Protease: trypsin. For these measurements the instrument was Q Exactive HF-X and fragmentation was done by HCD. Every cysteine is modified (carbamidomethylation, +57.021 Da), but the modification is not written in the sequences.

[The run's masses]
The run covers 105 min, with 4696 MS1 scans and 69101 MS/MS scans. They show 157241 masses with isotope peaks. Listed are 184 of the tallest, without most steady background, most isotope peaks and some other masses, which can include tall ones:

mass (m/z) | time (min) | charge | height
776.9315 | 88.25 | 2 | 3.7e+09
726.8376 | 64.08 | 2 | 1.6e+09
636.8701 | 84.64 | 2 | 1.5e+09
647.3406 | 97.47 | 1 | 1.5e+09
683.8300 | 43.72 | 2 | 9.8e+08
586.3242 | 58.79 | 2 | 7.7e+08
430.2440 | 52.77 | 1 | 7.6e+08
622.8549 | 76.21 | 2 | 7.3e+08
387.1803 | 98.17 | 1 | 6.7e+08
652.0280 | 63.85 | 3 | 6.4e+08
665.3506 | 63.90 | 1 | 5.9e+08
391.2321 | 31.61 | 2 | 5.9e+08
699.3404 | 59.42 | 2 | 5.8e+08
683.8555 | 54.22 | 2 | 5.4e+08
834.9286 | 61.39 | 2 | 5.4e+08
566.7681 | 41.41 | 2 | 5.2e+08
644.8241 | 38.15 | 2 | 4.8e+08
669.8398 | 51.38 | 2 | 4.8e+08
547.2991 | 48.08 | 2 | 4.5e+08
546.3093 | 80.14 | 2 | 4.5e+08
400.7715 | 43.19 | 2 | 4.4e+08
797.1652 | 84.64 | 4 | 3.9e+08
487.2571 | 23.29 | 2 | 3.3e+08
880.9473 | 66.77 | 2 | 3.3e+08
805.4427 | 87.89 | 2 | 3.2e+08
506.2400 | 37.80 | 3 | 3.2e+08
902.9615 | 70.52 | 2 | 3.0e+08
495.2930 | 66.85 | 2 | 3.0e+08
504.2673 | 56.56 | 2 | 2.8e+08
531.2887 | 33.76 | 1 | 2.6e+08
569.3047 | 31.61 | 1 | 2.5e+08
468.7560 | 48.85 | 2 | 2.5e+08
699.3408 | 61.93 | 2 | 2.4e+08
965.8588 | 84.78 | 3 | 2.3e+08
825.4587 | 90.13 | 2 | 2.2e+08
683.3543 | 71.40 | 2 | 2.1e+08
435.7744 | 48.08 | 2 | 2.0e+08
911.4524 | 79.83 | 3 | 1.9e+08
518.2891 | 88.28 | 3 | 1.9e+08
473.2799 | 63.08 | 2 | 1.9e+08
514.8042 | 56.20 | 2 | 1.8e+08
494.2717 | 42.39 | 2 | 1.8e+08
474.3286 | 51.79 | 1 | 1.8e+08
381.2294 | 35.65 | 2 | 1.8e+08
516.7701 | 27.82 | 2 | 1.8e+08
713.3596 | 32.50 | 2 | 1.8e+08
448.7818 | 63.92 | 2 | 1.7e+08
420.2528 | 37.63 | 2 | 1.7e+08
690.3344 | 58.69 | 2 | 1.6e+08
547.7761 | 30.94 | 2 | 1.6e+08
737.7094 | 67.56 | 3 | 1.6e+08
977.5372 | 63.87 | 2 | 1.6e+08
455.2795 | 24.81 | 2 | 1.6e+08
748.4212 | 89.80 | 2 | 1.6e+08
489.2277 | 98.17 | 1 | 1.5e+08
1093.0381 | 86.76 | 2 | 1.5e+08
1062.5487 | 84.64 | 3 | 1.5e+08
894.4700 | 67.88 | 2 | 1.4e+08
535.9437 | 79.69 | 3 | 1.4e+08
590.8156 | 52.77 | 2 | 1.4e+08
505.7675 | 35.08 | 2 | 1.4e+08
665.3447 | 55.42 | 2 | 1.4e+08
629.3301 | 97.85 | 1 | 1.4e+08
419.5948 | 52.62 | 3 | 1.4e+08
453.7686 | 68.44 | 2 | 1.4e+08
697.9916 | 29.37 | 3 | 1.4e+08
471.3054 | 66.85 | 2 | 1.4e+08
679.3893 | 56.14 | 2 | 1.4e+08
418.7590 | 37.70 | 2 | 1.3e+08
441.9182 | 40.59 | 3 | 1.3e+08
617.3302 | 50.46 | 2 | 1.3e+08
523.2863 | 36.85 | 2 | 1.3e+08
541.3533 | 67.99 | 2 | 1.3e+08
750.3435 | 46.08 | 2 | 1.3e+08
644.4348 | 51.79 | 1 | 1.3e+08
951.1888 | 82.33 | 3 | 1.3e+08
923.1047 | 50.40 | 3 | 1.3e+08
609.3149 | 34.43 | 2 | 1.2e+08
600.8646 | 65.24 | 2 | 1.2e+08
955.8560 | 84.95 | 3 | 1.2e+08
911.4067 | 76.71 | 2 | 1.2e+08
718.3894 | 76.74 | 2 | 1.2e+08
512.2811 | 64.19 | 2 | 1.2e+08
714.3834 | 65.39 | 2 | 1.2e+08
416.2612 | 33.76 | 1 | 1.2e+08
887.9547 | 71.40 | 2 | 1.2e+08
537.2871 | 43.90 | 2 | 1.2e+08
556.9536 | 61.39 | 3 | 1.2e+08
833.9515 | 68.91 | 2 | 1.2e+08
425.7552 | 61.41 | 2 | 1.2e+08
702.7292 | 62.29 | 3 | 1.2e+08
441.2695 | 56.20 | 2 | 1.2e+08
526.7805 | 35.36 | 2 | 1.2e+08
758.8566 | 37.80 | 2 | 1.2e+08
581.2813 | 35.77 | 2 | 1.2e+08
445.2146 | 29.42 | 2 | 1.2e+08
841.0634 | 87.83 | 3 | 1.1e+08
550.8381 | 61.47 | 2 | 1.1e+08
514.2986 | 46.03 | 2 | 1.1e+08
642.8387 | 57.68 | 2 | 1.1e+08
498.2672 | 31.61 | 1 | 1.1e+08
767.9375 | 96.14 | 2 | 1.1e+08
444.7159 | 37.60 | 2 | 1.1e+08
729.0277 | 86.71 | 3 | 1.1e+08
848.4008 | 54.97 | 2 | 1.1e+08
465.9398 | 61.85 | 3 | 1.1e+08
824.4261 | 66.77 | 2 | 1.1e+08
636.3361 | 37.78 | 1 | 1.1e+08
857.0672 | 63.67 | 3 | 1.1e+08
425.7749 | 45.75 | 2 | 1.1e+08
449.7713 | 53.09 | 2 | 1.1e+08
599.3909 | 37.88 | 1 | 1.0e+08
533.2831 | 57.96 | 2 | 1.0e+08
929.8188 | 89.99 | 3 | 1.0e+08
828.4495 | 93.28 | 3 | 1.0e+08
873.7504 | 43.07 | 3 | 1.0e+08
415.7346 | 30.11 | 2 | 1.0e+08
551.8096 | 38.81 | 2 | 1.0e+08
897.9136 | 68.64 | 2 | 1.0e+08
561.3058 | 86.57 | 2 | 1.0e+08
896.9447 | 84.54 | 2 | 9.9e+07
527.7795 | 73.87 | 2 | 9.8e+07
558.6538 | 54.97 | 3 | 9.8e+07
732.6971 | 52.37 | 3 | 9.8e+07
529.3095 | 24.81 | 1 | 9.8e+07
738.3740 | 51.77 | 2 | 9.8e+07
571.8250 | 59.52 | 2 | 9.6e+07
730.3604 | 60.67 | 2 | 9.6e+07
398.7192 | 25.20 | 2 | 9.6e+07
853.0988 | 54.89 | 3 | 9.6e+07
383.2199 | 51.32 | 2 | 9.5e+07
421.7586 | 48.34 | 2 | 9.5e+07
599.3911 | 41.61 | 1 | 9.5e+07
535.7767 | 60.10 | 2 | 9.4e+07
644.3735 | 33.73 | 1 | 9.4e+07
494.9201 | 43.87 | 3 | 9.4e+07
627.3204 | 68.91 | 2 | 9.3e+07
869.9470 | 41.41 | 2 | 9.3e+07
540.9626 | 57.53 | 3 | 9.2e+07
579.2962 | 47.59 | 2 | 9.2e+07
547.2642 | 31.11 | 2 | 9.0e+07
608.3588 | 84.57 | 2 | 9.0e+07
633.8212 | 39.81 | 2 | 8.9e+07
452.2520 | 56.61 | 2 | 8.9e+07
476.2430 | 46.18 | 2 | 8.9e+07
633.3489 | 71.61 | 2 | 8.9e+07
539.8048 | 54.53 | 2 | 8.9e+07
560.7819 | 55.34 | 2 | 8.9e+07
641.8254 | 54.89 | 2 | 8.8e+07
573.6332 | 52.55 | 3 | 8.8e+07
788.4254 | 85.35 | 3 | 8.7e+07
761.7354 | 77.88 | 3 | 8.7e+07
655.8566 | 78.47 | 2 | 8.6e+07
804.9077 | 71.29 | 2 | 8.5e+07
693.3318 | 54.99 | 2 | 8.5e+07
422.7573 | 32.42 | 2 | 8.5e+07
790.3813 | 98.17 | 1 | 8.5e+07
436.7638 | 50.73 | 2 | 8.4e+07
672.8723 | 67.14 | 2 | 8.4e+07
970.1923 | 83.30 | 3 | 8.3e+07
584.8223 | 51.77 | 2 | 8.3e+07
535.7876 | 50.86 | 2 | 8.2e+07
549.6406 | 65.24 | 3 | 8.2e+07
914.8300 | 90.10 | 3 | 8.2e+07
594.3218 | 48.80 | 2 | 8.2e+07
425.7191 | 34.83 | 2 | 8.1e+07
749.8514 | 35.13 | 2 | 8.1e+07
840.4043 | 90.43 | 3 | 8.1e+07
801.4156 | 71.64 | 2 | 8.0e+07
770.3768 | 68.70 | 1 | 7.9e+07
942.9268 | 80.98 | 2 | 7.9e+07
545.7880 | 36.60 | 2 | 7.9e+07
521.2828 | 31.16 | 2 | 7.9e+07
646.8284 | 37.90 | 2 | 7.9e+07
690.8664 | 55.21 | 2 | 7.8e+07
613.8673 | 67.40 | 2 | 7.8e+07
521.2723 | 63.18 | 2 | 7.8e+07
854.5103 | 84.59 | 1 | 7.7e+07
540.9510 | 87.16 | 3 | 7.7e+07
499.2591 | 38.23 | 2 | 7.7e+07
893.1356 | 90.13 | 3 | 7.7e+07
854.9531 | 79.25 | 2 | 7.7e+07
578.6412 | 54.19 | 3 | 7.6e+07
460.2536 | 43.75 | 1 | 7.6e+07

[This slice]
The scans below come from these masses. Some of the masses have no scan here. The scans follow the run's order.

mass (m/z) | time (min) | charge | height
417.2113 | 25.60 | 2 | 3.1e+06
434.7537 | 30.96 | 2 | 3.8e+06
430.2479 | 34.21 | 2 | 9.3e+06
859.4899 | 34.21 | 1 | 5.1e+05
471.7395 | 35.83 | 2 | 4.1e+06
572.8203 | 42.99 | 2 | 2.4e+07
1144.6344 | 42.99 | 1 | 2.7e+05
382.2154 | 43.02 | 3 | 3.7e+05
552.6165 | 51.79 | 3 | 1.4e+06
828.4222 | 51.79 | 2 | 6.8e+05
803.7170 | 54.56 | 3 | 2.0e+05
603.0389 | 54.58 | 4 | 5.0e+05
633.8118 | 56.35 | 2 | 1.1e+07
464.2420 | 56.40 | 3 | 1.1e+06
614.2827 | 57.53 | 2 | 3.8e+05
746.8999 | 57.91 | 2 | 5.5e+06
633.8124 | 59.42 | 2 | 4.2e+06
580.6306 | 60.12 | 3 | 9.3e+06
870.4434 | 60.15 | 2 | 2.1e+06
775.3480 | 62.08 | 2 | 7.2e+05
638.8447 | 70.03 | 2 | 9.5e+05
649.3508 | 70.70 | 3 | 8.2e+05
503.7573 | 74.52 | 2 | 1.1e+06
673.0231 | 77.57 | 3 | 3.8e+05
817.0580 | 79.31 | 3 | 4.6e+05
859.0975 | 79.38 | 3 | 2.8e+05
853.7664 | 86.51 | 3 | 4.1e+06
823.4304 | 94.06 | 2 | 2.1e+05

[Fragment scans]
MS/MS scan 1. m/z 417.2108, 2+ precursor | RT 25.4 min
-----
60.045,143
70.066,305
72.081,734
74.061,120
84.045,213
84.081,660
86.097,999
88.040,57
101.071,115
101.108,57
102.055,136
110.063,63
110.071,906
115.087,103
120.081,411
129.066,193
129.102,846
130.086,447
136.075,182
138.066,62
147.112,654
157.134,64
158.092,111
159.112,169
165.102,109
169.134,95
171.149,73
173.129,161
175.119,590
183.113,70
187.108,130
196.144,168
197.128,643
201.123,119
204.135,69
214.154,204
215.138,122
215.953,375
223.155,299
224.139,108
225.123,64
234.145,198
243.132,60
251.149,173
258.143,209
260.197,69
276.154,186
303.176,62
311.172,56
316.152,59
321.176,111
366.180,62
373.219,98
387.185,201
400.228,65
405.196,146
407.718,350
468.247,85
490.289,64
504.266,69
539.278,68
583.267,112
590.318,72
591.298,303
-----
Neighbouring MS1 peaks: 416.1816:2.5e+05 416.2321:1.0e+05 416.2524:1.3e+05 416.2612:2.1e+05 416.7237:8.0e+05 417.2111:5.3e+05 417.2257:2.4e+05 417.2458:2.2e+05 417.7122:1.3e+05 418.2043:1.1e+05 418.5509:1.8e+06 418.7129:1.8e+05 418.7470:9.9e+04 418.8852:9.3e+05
Fragment ions: 60.045: immonium S; 84.081: immonium K-NH3; 86.097: immonium L/I; 88.040: immonium D; 101.108: immonium K; 110.071: immonium H; 120.081: immonium F; 129.102: y1-H2O+; 130.086: y1-NH3+; 147.112: y1+; 223.155: a2+; 234.145: y2+; 251.149: b2+; 321.176: y3+; 366.180: b3+; 468.247: y4+; 583.267: y5+
Putative peptide: HIDFSSK [near certain]

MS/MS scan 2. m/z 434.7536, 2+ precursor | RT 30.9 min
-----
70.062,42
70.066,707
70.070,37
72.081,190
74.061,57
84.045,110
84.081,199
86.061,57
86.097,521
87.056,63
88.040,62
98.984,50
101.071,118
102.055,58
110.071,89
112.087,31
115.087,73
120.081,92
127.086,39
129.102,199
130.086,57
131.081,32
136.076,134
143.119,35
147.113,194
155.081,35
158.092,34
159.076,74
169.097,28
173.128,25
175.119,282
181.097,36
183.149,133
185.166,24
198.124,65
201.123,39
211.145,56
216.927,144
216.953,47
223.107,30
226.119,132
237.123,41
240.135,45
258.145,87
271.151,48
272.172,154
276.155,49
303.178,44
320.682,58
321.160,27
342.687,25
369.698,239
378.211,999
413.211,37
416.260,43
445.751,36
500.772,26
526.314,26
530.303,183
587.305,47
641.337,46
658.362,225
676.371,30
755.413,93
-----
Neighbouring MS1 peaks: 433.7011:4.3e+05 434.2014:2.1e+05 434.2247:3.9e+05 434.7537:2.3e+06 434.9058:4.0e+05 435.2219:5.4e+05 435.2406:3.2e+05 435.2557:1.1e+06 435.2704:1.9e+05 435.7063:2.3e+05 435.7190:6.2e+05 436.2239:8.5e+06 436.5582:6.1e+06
Fragment ions: 70.066: immonium P; 84.045: immonium Q-NH3; 86.097: immonium L/I; 87.056: immonium N; 101.071: immonium Q; 112.087: immonium R-NH3; 158.092: y1-NH3+; 175.119: y1+; 183.149: a2+; 198.124: internal PQ-CO; 211.145: b2+; 226.119: internal PQ; 303.178: y2+; 369.698: y6-NH3++; 378.211: y6++; 416.260: y3+; 530.303: y4+; 641.337: y5-NH3+; 658.362: y5+; 676.371: b6-H2O+; 755.413: y6+
Putative peptide: LPQNLQR [near certain]

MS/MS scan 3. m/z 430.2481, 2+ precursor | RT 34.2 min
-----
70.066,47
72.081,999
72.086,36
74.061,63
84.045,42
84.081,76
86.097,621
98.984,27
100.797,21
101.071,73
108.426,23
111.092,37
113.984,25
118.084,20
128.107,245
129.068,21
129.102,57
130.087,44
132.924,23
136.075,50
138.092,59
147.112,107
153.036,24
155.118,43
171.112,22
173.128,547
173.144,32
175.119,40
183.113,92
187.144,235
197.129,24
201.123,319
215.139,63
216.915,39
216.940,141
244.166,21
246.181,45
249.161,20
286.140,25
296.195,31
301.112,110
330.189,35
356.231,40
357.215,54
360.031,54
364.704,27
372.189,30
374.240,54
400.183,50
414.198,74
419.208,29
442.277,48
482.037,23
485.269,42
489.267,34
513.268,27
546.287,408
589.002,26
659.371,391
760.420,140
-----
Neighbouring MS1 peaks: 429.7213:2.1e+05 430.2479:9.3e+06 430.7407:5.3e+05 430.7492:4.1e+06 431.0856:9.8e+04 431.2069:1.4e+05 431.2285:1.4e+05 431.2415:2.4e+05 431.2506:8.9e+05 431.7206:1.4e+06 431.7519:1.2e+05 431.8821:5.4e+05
Fragment ions: 72.081: immonium V; 74.061: immonium T; 84.045: immonium Q-NH3; 84.081: immonium K-NH3; 86.097: immonium L/I; 101.071: immonium Q; 129.102: y1-H2O+; 130.087: y1-NH3+; 147.112: y1+; 171.112: internal IG; 173.128: a2+; 183.113: b2-H2O+; 187.144: internal TI-CO; 197.129: internal TI-H2O; 201.123: b2+; 215.139: internal TI; 246.181: y2+; 286.140: internal IGD; 296.195: b3-H2O+; 301.112: internal GDQ; 330.189: y6++; 356.231: y3-H2O+; 357.215: y3-NH3+; 374.240: y3+; 400.183: internal GDQV; 414.198: internal IGDQ; 489.267: y4+; 546.287: y5+; 659.371: y6+; 760.420: y7+
Putative peptide: VTIGDQVK [near certain]

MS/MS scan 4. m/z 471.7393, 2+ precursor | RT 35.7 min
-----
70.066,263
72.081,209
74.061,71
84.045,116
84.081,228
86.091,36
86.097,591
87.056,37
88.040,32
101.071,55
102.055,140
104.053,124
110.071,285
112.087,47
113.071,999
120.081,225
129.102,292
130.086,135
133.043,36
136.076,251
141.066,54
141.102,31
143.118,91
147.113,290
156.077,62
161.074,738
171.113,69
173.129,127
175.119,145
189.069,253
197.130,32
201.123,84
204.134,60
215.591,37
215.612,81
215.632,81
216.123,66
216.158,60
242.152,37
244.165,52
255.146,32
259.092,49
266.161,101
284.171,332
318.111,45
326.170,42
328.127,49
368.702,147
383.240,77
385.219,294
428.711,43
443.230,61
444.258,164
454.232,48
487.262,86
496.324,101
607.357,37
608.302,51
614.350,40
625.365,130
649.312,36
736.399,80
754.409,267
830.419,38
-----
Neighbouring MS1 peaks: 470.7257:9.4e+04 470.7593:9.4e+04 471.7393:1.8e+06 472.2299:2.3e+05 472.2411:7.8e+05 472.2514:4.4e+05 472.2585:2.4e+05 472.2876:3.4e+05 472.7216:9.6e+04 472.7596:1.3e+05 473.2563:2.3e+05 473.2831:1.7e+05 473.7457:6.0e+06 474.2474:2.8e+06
Fragment ions: 72.081: immonium V; 84.045: immonium E-H2O; 84.081: immonium K-NH3; 86.097: immonium L/I; 102.055: immonium E; 104.053: immonium M; 110.071: immonium H; 129.102: y1-H2O+; 130.086: y1-NH3+; 147.113: y1+; 161.074: a2+; 189.069: b2+; 259.092: internal EE; 266.161: y2-H2O+; 284.171: y2+; 318.111: b3+; 368.702: y6-H2O++; 383.240: y3+; 443.230: y7++; 496.324: y4+; 607.357: y5-H2O+; 625.365: y5+; 736.399: y6-H2O+; 754.409: y6+
Putative peptide: GMEELVHK [near certain]

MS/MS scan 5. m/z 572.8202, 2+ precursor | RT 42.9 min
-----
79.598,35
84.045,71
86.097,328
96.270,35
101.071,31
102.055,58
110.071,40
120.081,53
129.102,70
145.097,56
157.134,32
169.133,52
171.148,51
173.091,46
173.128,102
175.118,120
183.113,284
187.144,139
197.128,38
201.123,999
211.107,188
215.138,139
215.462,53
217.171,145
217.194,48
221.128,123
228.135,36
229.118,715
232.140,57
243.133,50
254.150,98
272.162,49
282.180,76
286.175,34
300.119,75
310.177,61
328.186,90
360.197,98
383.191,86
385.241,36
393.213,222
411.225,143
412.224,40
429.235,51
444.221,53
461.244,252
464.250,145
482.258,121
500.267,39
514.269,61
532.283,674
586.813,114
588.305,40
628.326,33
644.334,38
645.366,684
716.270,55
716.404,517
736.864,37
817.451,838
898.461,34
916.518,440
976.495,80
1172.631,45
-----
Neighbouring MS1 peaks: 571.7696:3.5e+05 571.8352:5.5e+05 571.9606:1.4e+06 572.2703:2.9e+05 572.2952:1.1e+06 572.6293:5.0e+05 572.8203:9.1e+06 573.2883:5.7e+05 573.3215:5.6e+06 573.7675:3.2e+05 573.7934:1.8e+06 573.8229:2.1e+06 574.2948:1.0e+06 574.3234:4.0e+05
Fragment ions: 84.045: immonium E-H2O; 86.097: immonium L/I; 101.071: immonium Q; 102.055: a1+; 145.097: internal TA-CO; 173.091: internal TA; 175.118: y1+; 201.123: a2+; 211.107: b2-H2O+; 229.118: b2+; 232.140: y2+; 254.150: internal VTA-H2O; 272.162: internal VTA; 286.175: internal TAI; 310.177: b3-H2O+; 328.186: b3+; 360.197: y3+; 385.241: internal VTAI; 411.225: b4-H2O+; 429.235: b4+; 444.221: y4-NH3+; 461.244: y4+; 482.258: b5-H2O+; 500.267: b5+; 514.269: y5-H2O+; 532.283: y5+; 645.366: y6+; 716.404: y7+; 817.451: y8+; 916.518: y9+
Putative peptide: EVVTAIATQGR [near certain]

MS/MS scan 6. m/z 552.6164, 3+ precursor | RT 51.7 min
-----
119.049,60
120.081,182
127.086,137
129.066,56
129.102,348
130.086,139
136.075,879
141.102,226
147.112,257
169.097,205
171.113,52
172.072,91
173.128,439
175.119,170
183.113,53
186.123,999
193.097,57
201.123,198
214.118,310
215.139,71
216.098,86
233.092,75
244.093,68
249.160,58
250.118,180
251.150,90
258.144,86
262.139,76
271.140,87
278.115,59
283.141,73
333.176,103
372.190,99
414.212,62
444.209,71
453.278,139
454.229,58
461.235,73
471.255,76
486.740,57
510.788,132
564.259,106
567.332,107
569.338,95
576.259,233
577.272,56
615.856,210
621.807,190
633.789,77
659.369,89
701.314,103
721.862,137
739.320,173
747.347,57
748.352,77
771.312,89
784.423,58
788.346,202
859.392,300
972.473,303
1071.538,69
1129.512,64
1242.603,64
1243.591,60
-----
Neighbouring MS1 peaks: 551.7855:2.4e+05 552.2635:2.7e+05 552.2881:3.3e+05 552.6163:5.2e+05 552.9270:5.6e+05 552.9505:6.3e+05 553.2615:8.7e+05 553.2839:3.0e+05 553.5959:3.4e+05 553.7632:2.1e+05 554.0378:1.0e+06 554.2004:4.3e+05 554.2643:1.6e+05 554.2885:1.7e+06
Fragment ions: 129.102: y1-H2O+; 130.086: y1-NH3+; 147.112: y1+; 186.123: a2+; 214.118: b2+; 258.144: y2-H2O+; 271.140: internal GNV; 283.141: b3-H2O+; 372.190: y3-H2O+; 454.229: b5-NH3+; 471.255: b5+; 486.740: y9++; 564.259: y5+; 621.807: y12++; 701.314: y6+; 721.862: y14++; 788.346: y7+; 859.392: y8+; 972.473: y9+; 1071.538: y10+; 1242.603: y12+
Putative peptide: NVSLGNVLASHSSNEK [near certain]
Another precursor seems to contribute: NYLHYNLYDQADK (3+), giving 262.139: y2+; 278.115: b2+; 333.176: y3+; 461.235: y4+; 576.259: y5+; 739.320: y6+; 1129.512: y9+

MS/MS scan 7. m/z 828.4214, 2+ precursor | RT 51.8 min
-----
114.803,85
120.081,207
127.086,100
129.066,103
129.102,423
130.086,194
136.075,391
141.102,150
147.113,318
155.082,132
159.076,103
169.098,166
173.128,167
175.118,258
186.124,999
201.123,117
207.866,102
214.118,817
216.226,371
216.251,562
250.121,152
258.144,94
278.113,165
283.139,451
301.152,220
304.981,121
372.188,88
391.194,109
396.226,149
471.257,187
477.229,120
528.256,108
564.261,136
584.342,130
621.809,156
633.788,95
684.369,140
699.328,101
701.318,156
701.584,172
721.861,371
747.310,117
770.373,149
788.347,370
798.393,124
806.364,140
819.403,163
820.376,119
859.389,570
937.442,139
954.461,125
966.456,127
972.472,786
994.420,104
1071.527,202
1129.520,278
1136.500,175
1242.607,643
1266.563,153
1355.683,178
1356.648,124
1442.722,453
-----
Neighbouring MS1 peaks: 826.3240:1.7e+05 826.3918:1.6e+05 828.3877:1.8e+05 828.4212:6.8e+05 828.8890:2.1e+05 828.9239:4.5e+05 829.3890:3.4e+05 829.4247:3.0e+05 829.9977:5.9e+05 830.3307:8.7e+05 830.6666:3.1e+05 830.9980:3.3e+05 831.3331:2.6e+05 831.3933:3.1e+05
Same neutral mass as scan 6, at another charge and at about the same time. The peaks in common include that scan's y6+, y7+, y8+, y9+, y10+, y12+, y12++ and y14++.
Fragment ions: 129.102: y1-H2O+; 130.086: y1-NH3+; 147.113: y1+; 159.076: internal AS; 173.128: internal SL-CO; 186.124: a2+; 201.123: internal SL; 214.118: b2+; 258.144: y2-H2O+; 283.139: b3-H2O+; 301.152: b3+; 372.188: y3-H2O+; 396.226: b4-H2O+; 471.257: b5+; 477.229: y4+; 564.261: y5+; 621.809: y12++; 684.369: b7+; 701.318: y6+; 721.861: y14++; 788.347: y7+; 819.403: prec-H2O++; 859.389: y8+; 954.461: y9-H2O+; 972.472: y9+; 1071.527: y10+; 1242.607: y12+; 1355.683: y13+; 1442.722: y14+
Putative peptide: NVSLGNVLASHSSNEK [near certain]

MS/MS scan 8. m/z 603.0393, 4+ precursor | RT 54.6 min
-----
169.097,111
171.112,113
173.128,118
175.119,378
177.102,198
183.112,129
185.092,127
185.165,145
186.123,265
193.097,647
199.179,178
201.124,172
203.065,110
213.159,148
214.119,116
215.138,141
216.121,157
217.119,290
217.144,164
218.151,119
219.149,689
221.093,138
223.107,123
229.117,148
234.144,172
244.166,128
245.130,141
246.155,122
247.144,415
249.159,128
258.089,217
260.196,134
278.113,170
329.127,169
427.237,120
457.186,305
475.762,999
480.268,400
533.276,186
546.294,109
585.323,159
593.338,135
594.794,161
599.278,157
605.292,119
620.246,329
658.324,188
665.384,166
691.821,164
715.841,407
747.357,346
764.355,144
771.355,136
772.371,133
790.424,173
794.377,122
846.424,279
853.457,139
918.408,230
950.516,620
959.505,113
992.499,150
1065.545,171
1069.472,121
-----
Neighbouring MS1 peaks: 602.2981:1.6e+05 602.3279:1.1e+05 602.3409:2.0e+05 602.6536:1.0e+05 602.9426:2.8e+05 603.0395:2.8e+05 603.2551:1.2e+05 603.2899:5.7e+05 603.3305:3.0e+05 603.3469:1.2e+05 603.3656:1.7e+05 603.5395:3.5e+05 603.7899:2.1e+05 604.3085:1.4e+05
Fragment ions: 175.119: y1+; 219.149: a2+; 246.155: y2+; 247.144: b2+; 329.127: internal PCA; 427.237: y8++; 457.186: internal PCAQ; 475.762: y9++; 480.268: y4+; 533.276: y10++; 620.246: internal PCAQY; 658.324: y12++; 665.384: y6+; 715.841: y13++; 772.371: y14++; 853.457: y8+; 950.516: y9+; 1065.545: y10+
Putative peptide: FVPCAQYIDSYDPSTGKPHAR [near certain]

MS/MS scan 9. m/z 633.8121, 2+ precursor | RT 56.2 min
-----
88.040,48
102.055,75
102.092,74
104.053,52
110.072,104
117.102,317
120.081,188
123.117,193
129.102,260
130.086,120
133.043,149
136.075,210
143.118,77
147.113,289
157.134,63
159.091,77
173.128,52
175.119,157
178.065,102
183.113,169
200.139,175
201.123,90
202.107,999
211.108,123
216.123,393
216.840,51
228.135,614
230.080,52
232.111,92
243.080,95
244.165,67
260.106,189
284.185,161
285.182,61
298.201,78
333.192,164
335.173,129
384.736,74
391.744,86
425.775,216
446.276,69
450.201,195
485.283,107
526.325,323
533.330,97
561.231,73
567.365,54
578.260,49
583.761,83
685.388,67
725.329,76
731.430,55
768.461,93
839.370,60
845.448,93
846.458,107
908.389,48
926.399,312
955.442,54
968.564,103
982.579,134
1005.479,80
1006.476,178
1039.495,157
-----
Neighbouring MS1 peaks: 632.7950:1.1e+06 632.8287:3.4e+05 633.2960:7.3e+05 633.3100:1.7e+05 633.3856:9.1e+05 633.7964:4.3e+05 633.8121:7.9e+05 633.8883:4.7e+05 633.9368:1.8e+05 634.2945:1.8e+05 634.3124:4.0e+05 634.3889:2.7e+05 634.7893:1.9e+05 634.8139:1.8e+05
Fragment ions: 104.053: immonium M; 120.081: immonium F; 129.102: y1-H2O+; 130.086: y1-NH3+; 147.113: y1+; 200.139: a2+; 211.108: b2-NH3+; 228.135: b2+; 335.173: y3+; 450.201: y4+; 561.231: y5-NH3+; 578.260: y5+; 725.329: y6+; 839.370: y7+; 908.389: y8-H2O+; 926.399: y8+; 1039.495: y9+
Putative peptide: LNISNFQN(+0.98)GMK [near certain]

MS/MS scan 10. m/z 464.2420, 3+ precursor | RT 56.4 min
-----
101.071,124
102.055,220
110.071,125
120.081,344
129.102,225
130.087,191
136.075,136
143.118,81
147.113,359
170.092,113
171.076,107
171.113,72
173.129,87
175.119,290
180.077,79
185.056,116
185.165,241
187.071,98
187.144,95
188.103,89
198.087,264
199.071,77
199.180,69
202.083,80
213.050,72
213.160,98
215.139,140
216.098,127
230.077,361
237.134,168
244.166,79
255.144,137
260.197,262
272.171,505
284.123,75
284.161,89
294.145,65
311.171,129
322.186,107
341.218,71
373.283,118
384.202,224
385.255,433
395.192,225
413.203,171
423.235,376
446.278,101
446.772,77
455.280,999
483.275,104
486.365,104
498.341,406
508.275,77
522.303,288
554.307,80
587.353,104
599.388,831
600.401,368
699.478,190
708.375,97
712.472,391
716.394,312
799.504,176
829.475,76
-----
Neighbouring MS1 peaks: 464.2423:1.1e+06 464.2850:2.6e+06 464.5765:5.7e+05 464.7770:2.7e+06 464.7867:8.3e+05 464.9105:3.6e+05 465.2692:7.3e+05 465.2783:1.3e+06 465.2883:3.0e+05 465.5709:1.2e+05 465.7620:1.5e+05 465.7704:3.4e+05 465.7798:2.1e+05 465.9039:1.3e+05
Fragment ions: 102.055: immonium E; 110.071: immonium H; 120.081: immonium F; 175.119: y1+; 237.134: b2+; 322.186: y2+; 384.202: b3+; 423.235: y3+; 483.275: b4+; 522.303: y4+; 554.307: b5+; 708.375: y6+
Putative peptide: VHFVAEGEVTFR [near certain]

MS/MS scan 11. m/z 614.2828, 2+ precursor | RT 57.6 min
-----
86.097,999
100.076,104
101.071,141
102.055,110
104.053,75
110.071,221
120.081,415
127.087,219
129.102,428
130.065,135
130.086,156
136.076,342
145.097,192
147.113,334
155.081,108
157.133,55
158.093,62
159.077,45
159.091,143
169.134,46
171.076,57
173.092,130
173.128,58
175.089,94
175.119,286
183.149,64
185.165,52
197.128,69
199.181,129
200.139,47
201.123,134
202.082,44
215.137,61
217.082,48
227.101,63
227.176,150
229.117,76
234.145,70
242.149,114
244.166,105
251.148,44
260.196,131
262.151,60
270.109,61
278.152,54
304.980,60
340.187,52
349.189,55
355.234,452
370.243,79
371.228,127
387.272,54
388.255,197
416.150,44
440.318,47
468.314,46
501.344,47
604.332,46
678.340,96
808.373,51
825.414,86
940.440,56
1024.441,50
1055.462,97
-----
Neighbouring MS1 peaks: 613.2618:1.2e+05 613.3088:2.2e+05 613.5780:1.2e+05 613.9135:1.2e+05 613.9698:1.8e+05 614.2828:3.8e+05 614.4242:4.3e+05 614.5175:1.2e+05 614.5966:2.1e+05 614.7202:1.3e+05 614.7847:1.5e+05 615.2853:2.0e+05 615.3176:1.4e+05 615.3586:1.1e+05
Fragment ions: 86.097: immonium L/I; 104.053: immonium M; 120.081: immonium F; 129.102: y1-H2O+; 130.086: y1-NH3+; 145.097: a2+; 147.113: y1+; 155.081: b2-H2O+; 173.092: b2+; 270.109: b3-H2O+; 278.152: y2+; 349.189: y3+; 678.340: y6+; 825.414: y7+; 940.440: y8+; 1055.462: y9+
Putative peptide: ATDDFSIQ(+0.98)AMK [very likely]

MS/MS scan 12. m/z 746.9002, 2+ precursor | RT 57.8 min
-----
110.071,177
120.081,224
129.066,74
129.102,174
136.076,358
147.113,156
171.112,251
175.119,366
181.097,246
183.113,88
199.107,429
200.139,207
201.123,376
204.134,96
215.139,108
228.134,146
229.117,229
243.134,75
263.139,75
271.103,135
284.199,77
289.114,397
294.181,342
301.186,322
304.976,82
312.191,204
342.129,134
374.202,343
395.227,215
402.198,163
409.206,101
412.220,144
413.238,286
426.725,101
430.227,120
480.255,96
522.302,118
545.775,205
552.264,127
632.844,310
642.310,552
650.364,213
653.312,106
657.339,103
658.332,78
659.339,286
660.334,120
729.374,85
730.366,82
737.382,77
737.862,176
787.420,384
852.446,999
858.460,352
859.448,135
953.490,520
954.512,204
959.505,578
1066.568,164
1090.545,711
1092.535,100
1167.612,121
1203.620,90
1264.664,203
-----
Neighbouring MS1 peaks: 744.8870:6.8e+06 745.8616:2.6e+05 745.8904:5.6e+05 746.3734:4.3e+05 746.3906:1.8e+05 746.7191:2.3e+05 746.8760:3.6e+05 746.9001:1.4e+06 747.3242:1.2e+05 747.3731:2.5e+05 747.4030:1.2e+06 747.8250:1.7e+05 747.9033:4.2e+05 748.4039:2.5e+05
Fragment ions: none made
Putative peptide: none found

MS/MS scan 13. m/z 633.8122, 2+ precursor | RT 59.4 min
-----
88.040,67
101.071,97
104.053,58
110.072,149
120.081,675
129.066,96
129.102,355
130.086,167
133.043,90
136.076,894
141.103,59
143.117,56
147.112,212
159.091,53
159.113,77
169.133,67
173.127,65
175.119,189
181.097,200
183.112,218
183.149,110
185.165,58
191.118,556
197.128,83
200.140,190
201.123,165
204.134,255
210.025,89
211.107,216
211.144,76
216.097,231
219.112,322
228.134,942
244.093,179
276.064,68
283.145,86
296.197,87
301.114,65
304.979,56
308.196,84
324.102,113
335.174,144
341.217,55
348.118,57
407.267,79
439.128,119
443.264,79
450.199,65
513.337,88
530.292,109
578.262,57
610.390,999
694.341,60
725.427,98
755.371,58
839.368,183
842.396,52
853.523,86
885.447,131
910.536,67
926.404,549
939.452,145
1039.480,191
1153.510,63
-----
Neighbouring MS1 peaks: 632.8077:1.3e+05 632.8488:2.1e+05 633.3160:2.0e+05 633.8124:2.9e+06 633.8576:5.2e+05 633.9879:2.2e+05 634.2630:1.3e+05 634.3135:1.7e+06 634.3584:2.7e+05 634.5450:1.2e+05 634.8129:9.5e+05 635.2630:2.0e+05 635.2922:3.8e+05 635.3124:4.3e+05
Same precursor as scan 9, but 3 min later. Shared peaks include that scan's b2+, y1+, y3+, y4+, y5+, y7+, y8+ and y9+.
Fragment ions: 101.071: immonium Q; 104.053: immonium M; 120.081: immonium F; 129.102: y1-H2O+; 130.086: y1-NH3+; 147.112: y1+; 200.140: a2+; 211.107: b2-NH3+; 228.134: b2+; 301.114: internal QN(+0.98)G; 335.174: y3+; 341.217: b3+; 450.199: y4+; 578.262: y5+; 839.368: y7+; 926.404: y8+; 1039.480: y9+
Putative peptide: LNISNFQN(+0.98)GMK [near certain]

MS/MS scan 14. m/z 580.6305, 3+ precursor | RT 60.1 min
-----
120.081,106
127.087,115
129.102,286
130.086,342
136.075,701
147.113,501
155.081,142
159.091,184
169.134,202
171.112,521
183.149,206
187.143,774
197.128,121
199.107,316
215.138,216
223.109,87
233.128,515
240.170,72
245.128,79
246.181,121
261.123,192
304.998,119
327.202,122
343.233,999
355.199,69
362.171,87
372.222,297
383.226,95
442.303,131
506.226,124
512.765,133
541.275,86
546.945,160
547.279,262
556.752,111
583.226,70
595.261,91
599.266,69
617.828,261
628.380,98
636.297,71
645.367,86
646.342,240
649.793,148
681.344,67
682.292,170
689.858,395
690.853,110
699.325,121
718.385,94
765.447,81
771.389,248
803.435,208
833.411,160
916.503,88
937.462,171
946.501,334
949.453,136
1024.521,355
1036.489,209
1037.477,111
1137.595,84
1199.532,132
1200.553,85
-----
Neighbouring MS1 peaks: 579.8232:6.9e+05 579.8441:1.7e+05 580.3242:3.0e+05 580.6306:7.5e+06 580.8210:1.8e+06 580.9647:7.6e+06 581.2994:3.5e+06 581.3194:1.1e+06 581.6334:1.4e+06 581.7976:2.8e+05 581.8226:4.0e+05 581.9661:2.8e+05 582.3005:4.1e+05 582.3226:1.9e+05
Fragment ions: 127.087: internal GP-CO; 129.102: y1-H2O+; 130.086: y1-NH3+; 136.075: immonium Y; 147.113: y1+; 155.081: internal GP; 159.091: immonium W; 169.134: internal VP-CO; 171.112: a2+; 197.128: internal VP; 199.107: b2+; 233.128: internal PY-CO; 246.181: y2+; 261.123: internal PY; 343.233: y3+; 355.199: internal SGPL; 362.171: b3+; 383.226: y6++; 442.303: y4+; 506.226: b5+; 512.765: y9++; 546.945: y15+++; 547.279: y15+++ 13C; 556.752: b11++; 617.828: y11++; 628.380: y5+; 646.342: y12++; 649.793: b12++; 681.344: y13-NH3++; 689.858: y13++; 699.325: b13++; 765.447: y6+; 771.389: y14++; 1024.521: y9+; 1137.595: y10+
Putative peptide: TPYSGPLSGDHWVPVK [near certain]

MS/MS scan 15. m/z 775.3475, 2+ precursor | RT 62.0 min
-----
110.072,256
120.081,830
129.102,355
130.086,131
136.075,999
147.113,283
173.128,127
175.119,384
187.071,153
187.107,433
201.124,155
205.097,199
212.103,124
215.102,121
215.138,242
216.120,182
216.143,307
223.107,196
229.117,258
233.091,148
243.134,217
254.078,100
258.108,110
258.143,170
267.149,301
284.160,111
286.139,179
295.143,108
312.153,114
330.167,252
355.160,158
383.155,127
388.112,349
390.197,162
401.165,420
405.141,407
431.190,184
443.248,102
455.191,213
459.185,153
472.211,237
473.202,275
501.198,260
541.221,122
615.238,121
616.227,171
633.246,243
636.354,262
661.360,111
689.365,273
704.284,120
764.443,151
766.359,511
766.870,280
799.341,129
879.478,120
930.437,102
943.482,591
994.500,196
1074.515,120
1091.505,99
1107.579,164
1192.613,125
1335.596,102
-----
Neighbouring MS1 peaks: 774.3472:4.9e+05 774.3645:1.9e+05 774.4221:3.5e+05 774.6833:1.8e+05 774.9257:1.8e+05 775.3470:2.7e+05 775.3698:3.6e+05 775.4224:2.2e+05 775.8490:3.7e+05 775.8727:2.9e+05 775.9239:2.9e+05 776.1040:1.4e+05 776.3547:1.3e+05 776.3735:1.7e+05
Fragment ions: 129.102: y1-H2O+; 130.086: y1-NH3+; 147.113: y1+; 187.107: a2+; 215.102: b2+; 258.143: y2-H2O+; 390.197: y3+; 689.365: y5+; 1091.505: y8+; 1335.596: y10+
Putative peptide: DVDECEIWINEK [very likely]

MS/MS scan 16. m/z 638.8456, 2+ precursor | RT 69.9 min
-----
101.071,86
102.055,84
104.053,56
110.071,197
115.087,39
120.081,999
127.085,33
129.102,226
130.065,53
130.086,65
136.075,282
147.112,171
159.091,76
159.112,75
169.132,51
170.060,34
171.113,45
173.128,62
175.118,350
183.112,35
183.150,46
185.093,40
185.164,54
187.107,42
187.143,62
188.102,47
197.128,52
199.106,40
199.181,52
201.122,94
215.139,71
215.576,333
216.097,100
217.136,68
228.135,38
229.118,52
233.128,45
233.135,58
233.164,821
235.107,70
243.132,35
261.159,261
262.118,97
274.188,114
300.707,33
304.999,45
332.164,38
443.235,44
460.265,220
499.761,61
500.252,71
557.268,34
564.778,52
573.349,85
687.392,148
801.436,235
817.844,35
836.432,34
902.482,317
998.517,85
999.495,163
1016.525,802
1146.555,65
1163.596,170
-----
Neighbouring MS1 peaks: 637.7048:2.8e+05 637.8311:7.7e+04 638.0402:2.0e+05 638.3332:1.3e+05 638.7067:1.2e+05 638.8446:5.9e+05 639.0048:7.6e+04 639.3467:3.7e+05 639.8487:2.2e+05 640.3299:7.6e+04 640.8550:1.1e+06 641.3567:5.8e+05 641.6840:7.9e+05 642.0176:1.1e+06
Fragment ions: 120.081: immonium F; 159.091: immonium W; 175.118: y1+; 188.102: internal NT-CO; 216.097: internal NT; 228.135: internal NL; 233.164: a2+; 261.159: b2+; 262.118: internal FN; 274.188: y2+; 443.235: y3-NH3+; 460.265: y3+; 499.761: y8-H2O++; 500.252: y8-NH3++; 573.349: y4+; 687.392: y5+; 801.436: y6+; 902.482: y7+; 998.517: y8-H2O+; 999.495: y8-NH3+; 1016.525: y8+; 1163.596: y9+
Putative peptide: IFNTNNLWVR [near certain]

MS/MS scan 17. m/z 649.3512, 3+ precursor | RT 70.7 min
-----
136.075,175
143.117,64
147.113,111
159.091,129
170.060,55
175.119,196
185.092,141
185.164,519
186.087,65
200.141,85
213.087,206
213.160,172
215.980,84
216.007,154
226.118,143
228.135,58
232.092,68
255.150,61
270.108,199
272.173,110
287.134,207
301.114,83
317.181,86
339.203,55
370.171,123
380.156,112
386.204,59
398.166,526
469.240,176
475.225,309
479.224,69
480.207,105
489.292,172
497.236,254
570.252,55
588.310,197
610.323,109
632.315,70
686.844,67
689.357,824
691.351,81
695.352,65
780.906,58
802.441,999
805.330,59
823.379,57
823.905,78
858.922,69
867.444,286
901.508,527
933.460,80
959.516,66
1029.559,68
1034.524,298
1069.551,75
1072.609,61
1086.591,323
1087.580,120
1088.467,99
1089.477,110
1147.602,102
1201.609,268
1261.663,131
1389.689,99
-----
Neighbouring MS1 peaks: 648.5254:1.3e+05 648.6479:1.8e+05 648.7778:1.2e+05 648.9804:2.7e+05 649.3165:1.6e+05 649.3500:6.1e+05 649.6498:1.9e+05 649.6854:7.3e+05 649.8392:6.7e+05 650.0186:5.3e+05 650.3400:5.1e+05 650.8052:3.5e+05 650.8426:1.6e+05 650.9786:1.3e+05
Fragment ions: 147.113: y1+; 159.091: immonium W; 185.164: a2+; 213.160: b2+; 232.092: internal SSG; 386.204: internal SGIQ; 489.292: y3+; 686.844: y11-NH3++; 691.351: y5+; 695.352: y11++; 858.922: y15-NH3++; 867.444: y15++; 1034.524: y8+; 1147.602: y9+; 1261.663: y10+
Putative peptide: IVSSGIQNITELSDWRK [near certain]

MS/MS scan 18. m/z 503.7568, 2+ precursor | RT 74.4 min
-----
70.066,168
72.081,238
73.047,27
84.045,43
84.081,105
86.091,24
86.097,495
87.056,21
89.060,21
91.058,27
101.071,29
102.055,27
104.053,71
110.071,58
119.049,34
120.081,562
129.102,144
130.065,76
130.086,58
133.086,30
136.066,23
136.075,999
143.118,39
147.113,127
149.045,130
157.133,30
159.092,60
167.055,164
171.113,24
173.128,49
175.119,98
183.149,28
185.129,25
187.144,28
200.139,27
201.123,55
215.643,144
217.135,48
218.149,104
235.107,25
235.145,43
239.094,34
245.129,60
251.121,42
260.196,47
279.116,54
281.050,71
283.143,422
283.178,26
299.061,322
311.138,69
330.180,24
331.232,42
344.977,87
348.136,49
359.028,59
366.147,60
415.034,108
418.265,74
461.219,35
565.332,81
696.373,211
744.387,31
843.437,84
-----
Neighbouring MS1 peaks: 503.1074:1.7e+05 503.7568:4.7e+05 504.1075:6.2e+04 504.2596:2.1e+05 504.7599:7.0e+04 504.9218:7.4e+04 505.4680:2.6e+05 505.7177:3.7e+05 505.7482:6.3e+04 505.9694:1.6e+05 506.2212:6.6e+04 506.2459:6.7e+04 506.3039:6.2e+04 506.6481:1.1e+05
Fragment ions: 84.081: immonium K-NH3; 86.097: immonium L/I; 104.053: immonium M; 120.081: immonium F; 129.102: y1-H2O+; 130.086: y1-NH3+; 136.075: immonium Y; 147.113: y1+; 157.133: internal IA-CO; 185.129: internal IA; 200.139: y2-H2O+; 201.123: y2-NH3+; 218.149: y2+; 235.107: internal FS; 251.121: internal FM-CO; 279.116: internal FM; 283.143: a2+; 311.138: b2+; 331.232: y3+; 348.136: internal MFS-H2O; 366.147: internal MFS; 418.265: y4+; 565.332: y5+; 696.373: y6+; 843.437: y7+
Putative peptide: YFMFSIAK [near certain]

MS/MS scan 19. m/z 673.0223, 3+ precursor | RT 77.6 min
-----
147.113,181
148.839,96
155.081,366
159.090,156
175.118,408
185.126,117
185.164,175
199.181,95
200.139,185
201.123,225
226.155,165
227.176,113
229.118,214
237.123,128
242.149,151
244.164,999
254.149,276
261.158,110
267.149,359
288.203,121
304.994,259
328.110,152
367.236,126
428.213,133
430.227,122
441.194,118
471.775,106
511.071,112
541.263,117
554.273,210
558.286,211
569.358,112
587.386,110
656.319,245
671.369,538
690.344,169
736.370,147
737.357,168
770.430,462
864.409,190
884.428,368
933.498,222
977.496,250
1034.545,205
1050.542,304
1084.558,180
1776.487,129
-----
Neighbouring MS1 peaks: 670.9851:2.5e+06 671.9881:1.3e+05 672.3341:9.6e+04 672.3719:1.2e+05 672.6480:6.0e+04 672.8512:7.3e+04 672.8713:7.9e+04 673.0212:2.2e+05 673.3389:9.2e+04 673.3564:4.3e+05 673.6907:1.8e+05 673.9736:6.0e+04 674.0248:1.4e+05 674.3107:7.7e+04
Fragment ions: 147.113: y1+; 226.155: y2-H2O+; 244.164: y2+; 428.213: b4+; 430.227: y4+; 441.194: internal DPEV; 541.263: y5-NH3+; 558.286: y5+; 656.319: b6+; 671.369: y6+; 770.430: y7+; 884.428: b8+; 933.498: y8+; 1034.545: y9+; 1084.558: b10+
Putative peptide: SKDPEVLDVTYVIQADPK [near certain]

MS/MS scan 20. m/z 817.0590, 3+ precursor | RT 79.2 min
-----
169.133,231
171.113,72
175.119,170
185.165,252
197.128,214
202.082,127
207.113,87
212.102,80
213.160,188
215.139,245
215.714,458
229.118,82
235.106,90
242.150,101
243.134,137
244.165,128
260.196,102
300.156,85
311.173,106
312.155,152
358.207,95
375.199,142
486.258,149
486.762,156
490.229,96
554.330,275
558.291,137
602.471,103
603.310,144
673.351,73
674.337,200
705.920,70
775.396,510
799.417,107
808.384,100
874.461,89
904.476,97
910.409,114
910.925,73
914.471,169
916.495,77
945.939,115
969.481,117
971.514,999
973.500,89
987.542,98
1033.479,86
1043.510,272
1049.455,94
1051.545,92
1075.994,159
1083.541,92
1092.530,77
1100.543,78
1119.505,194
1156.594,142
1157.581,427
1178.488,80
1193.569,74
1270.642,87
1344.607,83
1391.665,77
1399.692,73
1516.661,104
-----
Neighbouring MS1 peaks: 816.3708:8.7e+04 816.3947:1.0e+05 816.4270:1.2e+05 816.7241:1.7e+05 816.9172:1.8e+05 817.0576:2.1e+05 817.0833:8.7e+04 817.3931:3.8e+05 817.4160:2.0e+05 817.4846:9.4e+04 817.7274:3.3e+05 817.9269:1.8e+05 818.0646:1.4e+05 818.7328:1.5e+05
Fragment ions: 175.119: y1+; 202.082: b2+; 300.156: internal EIG; 375.199: y3+; 486.258: y9++; 486.762: y9++ 13C; 490.229: y4+; 603.310: y5+; 674.337: y6+; 775.396: y7+; 874.461: y8+; 971.514: y9+; 1049.455: b10+; 1083.541: y10-NH3+; 1100.543: y10+; 1157.581: y11+; 1178.488: b11+; 1270.642: y12+; 1399.692: y13+
Putative peptide: SNSESPFSNVEIGEPVTALDAER isolated at M+1 [near certain]

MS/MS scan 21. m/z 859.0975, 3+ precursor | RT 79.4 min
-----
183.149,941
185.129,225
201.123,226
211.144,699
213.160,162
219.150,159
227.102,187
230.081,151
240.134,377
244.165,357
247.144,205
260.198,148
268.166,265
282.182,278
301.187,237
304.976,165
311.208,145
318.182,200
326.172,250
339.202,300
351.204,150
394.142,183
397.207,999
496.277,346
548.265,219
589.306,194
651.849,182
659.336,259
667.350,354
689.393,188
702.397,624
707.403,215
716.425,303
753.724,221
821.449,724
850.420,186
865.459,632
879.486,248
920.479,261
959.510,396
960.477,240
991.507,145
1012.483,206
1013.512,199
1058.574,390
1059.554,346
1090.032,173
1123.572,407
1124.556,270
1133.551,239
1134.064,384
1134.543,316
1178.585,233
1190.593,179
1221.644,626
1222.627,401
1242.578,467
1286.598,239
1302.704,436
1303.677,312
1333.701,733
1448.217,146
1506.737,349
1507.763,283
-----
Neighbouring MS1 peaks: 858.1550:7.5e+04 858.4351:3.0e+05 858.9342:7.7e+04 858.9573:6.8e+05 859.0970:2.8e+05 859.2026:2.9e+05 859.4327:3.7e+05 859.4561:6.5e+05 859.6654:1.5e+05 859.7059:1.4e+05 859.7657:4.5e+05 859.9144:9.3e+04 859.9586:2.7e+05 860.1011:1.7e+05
Fragment ions: 260.198: y2+; 326.172: internal PID; 548.265: b9-H2O++; 589.306: b5+; 667.350: y11++; 702.397: b6+; 716.425: y6+; 865.459: b7+; 879.486: y7+; 991.507: y8-NH3+; 1012.483: b8+; 1123.572: y9+; 1178.585: b10-CH4SO+; 1242.578: b10+; 1333.701: y11+
Putative peptide: RGFEVLYM(+15.99)TEPIDEYSIQQLK [very likely]

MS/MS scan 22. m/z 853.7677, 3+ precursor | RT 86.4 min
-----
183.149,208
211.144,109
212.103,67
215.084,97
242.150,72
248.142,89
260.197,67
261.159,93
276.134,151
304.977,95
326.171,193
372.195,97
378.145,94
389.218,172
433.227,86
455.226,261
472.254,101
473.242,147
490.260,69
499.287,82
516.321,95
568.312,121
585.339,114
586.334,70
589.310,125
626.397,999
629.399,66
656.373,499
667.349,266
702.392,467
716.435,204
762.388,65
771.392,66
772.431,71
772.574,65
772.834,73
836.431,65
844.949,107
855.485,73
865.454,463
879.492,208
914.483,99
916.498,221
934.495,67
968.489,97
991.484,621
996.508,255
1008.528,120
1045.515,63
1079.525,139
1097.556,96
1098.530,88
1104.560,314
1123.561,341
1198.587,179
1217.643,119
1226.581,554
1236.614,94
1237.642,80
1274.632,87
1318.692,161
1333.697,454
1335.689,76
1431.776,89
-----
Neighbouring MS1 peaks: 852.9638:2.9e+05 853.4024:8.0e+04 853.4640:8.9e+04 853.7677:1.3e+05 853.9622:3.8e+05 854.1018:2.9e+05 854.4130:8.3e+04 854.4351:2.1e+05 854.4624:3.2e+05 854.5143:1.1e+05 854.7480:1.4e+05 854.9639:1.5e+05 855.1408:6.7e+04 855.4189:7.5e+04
Compared with scan 21, this peptide measures about 15.99 Da lighter. The peaks in common include scan 21's b6+, b7+, y2+, y6+, y7+, y9+, y11+ and y11++. Moved by the same mass: scan 21's b8+ to 996.508, b10+ to 1226.581.
Fragment ions: 260.197: y2+; 326.171: internal PID; 433.227: b7++; 499.287: y4-NH3+; 516.321: y4+; 589.310: b5+; 629.399: y5+; 667.349: y11++; 702.392: b6+; 716.435: y6+; 865.454: b7+; 879.492: y7+; 996.508: b8+; 1008.528: y8+; 1079.525: b9-H2O+; 1097.556: b9+; 1123.561: y9+; 1198.587: b20-NH3++; 1226.581: b10+; 1333.697: y11+
Putative peptide: RGFEVLYMTEPIDEYSIQQLK [near certain]

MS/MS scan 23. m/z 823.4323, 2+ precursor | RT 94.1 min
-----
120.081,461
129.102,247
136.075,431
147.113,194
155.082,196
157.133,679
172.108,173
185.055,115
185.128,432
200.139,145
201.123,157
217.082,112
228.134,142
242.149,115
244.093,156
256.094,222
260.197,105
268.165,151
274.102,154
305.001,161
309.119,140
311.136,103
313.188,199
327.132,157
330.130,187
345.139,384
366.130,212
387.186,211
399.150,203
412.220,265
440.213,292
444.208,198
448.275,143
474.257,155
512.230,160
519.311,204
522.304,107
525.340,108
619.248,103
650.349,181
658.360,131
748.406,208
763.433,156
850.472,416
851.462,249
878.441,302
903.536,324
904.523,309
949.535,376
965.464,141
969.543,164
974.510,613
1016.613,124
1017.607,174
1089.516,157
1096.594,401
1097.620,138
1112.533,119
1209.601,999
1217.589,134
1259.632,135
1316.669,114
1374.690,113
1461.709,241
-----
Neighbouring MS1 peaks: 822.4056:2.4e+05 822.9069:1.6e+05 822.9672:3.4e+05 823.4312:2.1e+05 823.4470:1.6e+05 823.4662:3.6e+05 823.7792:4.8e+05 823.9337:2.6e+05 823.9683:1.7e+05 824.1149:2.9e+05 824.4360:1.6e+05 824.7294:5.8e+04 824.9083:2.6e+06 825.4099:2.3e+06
Fragment ions: 120.081: immonium F; 129.102: y1-H2O+; 136.075: immonium Y; 147.113: y1+; 157.133: a2+; 185.128: b2+; 260.197: y2+; 366.130: internal SDY; 387.186: b4+; 448.275: y4+; 519.311: y5+; 650.349: y6+; 763.433: y7+; 850.472: y8+; 949.535: y9+; 1096.594: y10+; 1374.690: y12+; 1461.709: y13+
Putative peptide: AISDYFVSIMATSLK [near certain]
Another precursor seems to contribute: TDQVIQALVALVQDPEPEHPLR (3+), giving 217.082: b2+; 345.139: b3+; 444.208: b4+; 748.406: y6+; 1217.589: y10+

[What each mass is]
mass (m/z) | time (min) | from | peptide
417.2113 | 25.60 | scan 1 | HIDFSSK
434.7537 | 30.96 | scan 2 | LPQNLQR
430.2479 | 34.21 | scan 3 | VTIGDQVK
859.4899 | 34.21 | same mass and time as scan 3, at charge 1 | VTIGDQVK
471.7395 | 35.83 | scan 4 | GMEELVHK
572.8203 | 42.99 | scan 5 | EVVTAIATQGR
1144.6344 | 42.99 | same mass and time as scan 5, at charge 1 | EVVTAIATQGR
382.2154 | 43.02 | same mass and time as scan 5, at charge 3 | EVVTAIATQGR
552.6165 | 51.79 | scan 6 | NVSLGNVLASHSSNEK
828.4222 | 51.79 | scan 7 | NVSLGNVLASHSSNEK
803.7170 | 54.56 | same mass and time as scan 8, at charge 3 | FVPCAQYIDSYDPSTGKPHAR
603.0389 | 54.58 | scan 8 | FVPCAQYIDSYDPSTGKPHAR
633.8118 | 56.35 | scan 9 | LNISNFQN(+0.98)GMK
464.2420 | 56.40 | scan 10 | VHFVAEGEVTFR
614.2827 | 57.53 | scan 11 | ATDDFSIQ(+0.98)AMK
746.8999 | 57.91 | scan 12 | no label
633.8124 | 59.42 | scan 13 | LNISNFQN(+0.98)GMK
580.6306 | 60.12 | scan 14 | TPYSGPLSGDHWVPVK
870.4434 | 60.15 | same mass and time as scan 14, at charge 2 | TPYSGPLSGDHWVPVK
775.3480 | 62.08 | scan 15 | DVDECEIWINEK
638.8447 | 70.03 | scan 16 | IFNTNNLWVR
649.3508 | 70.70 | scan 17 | IVSSGIQNITELSDWRK
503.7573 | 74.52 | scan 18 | YFMFSIAK
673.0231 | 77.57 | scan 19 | SKDPEVLDVTYVIQADPK
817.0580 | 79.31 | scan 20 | SNSESPFSNVEIGEPVTALDAER isolated at M+1
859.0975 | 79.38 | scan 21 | RGFEVLYM(+15.99)TEPIDEYSIQQLK
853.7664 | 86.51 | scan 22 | RGFEVLYMTEPIDEYSIQQLK
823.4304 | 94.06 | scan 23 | AISDYFVSIMATSLK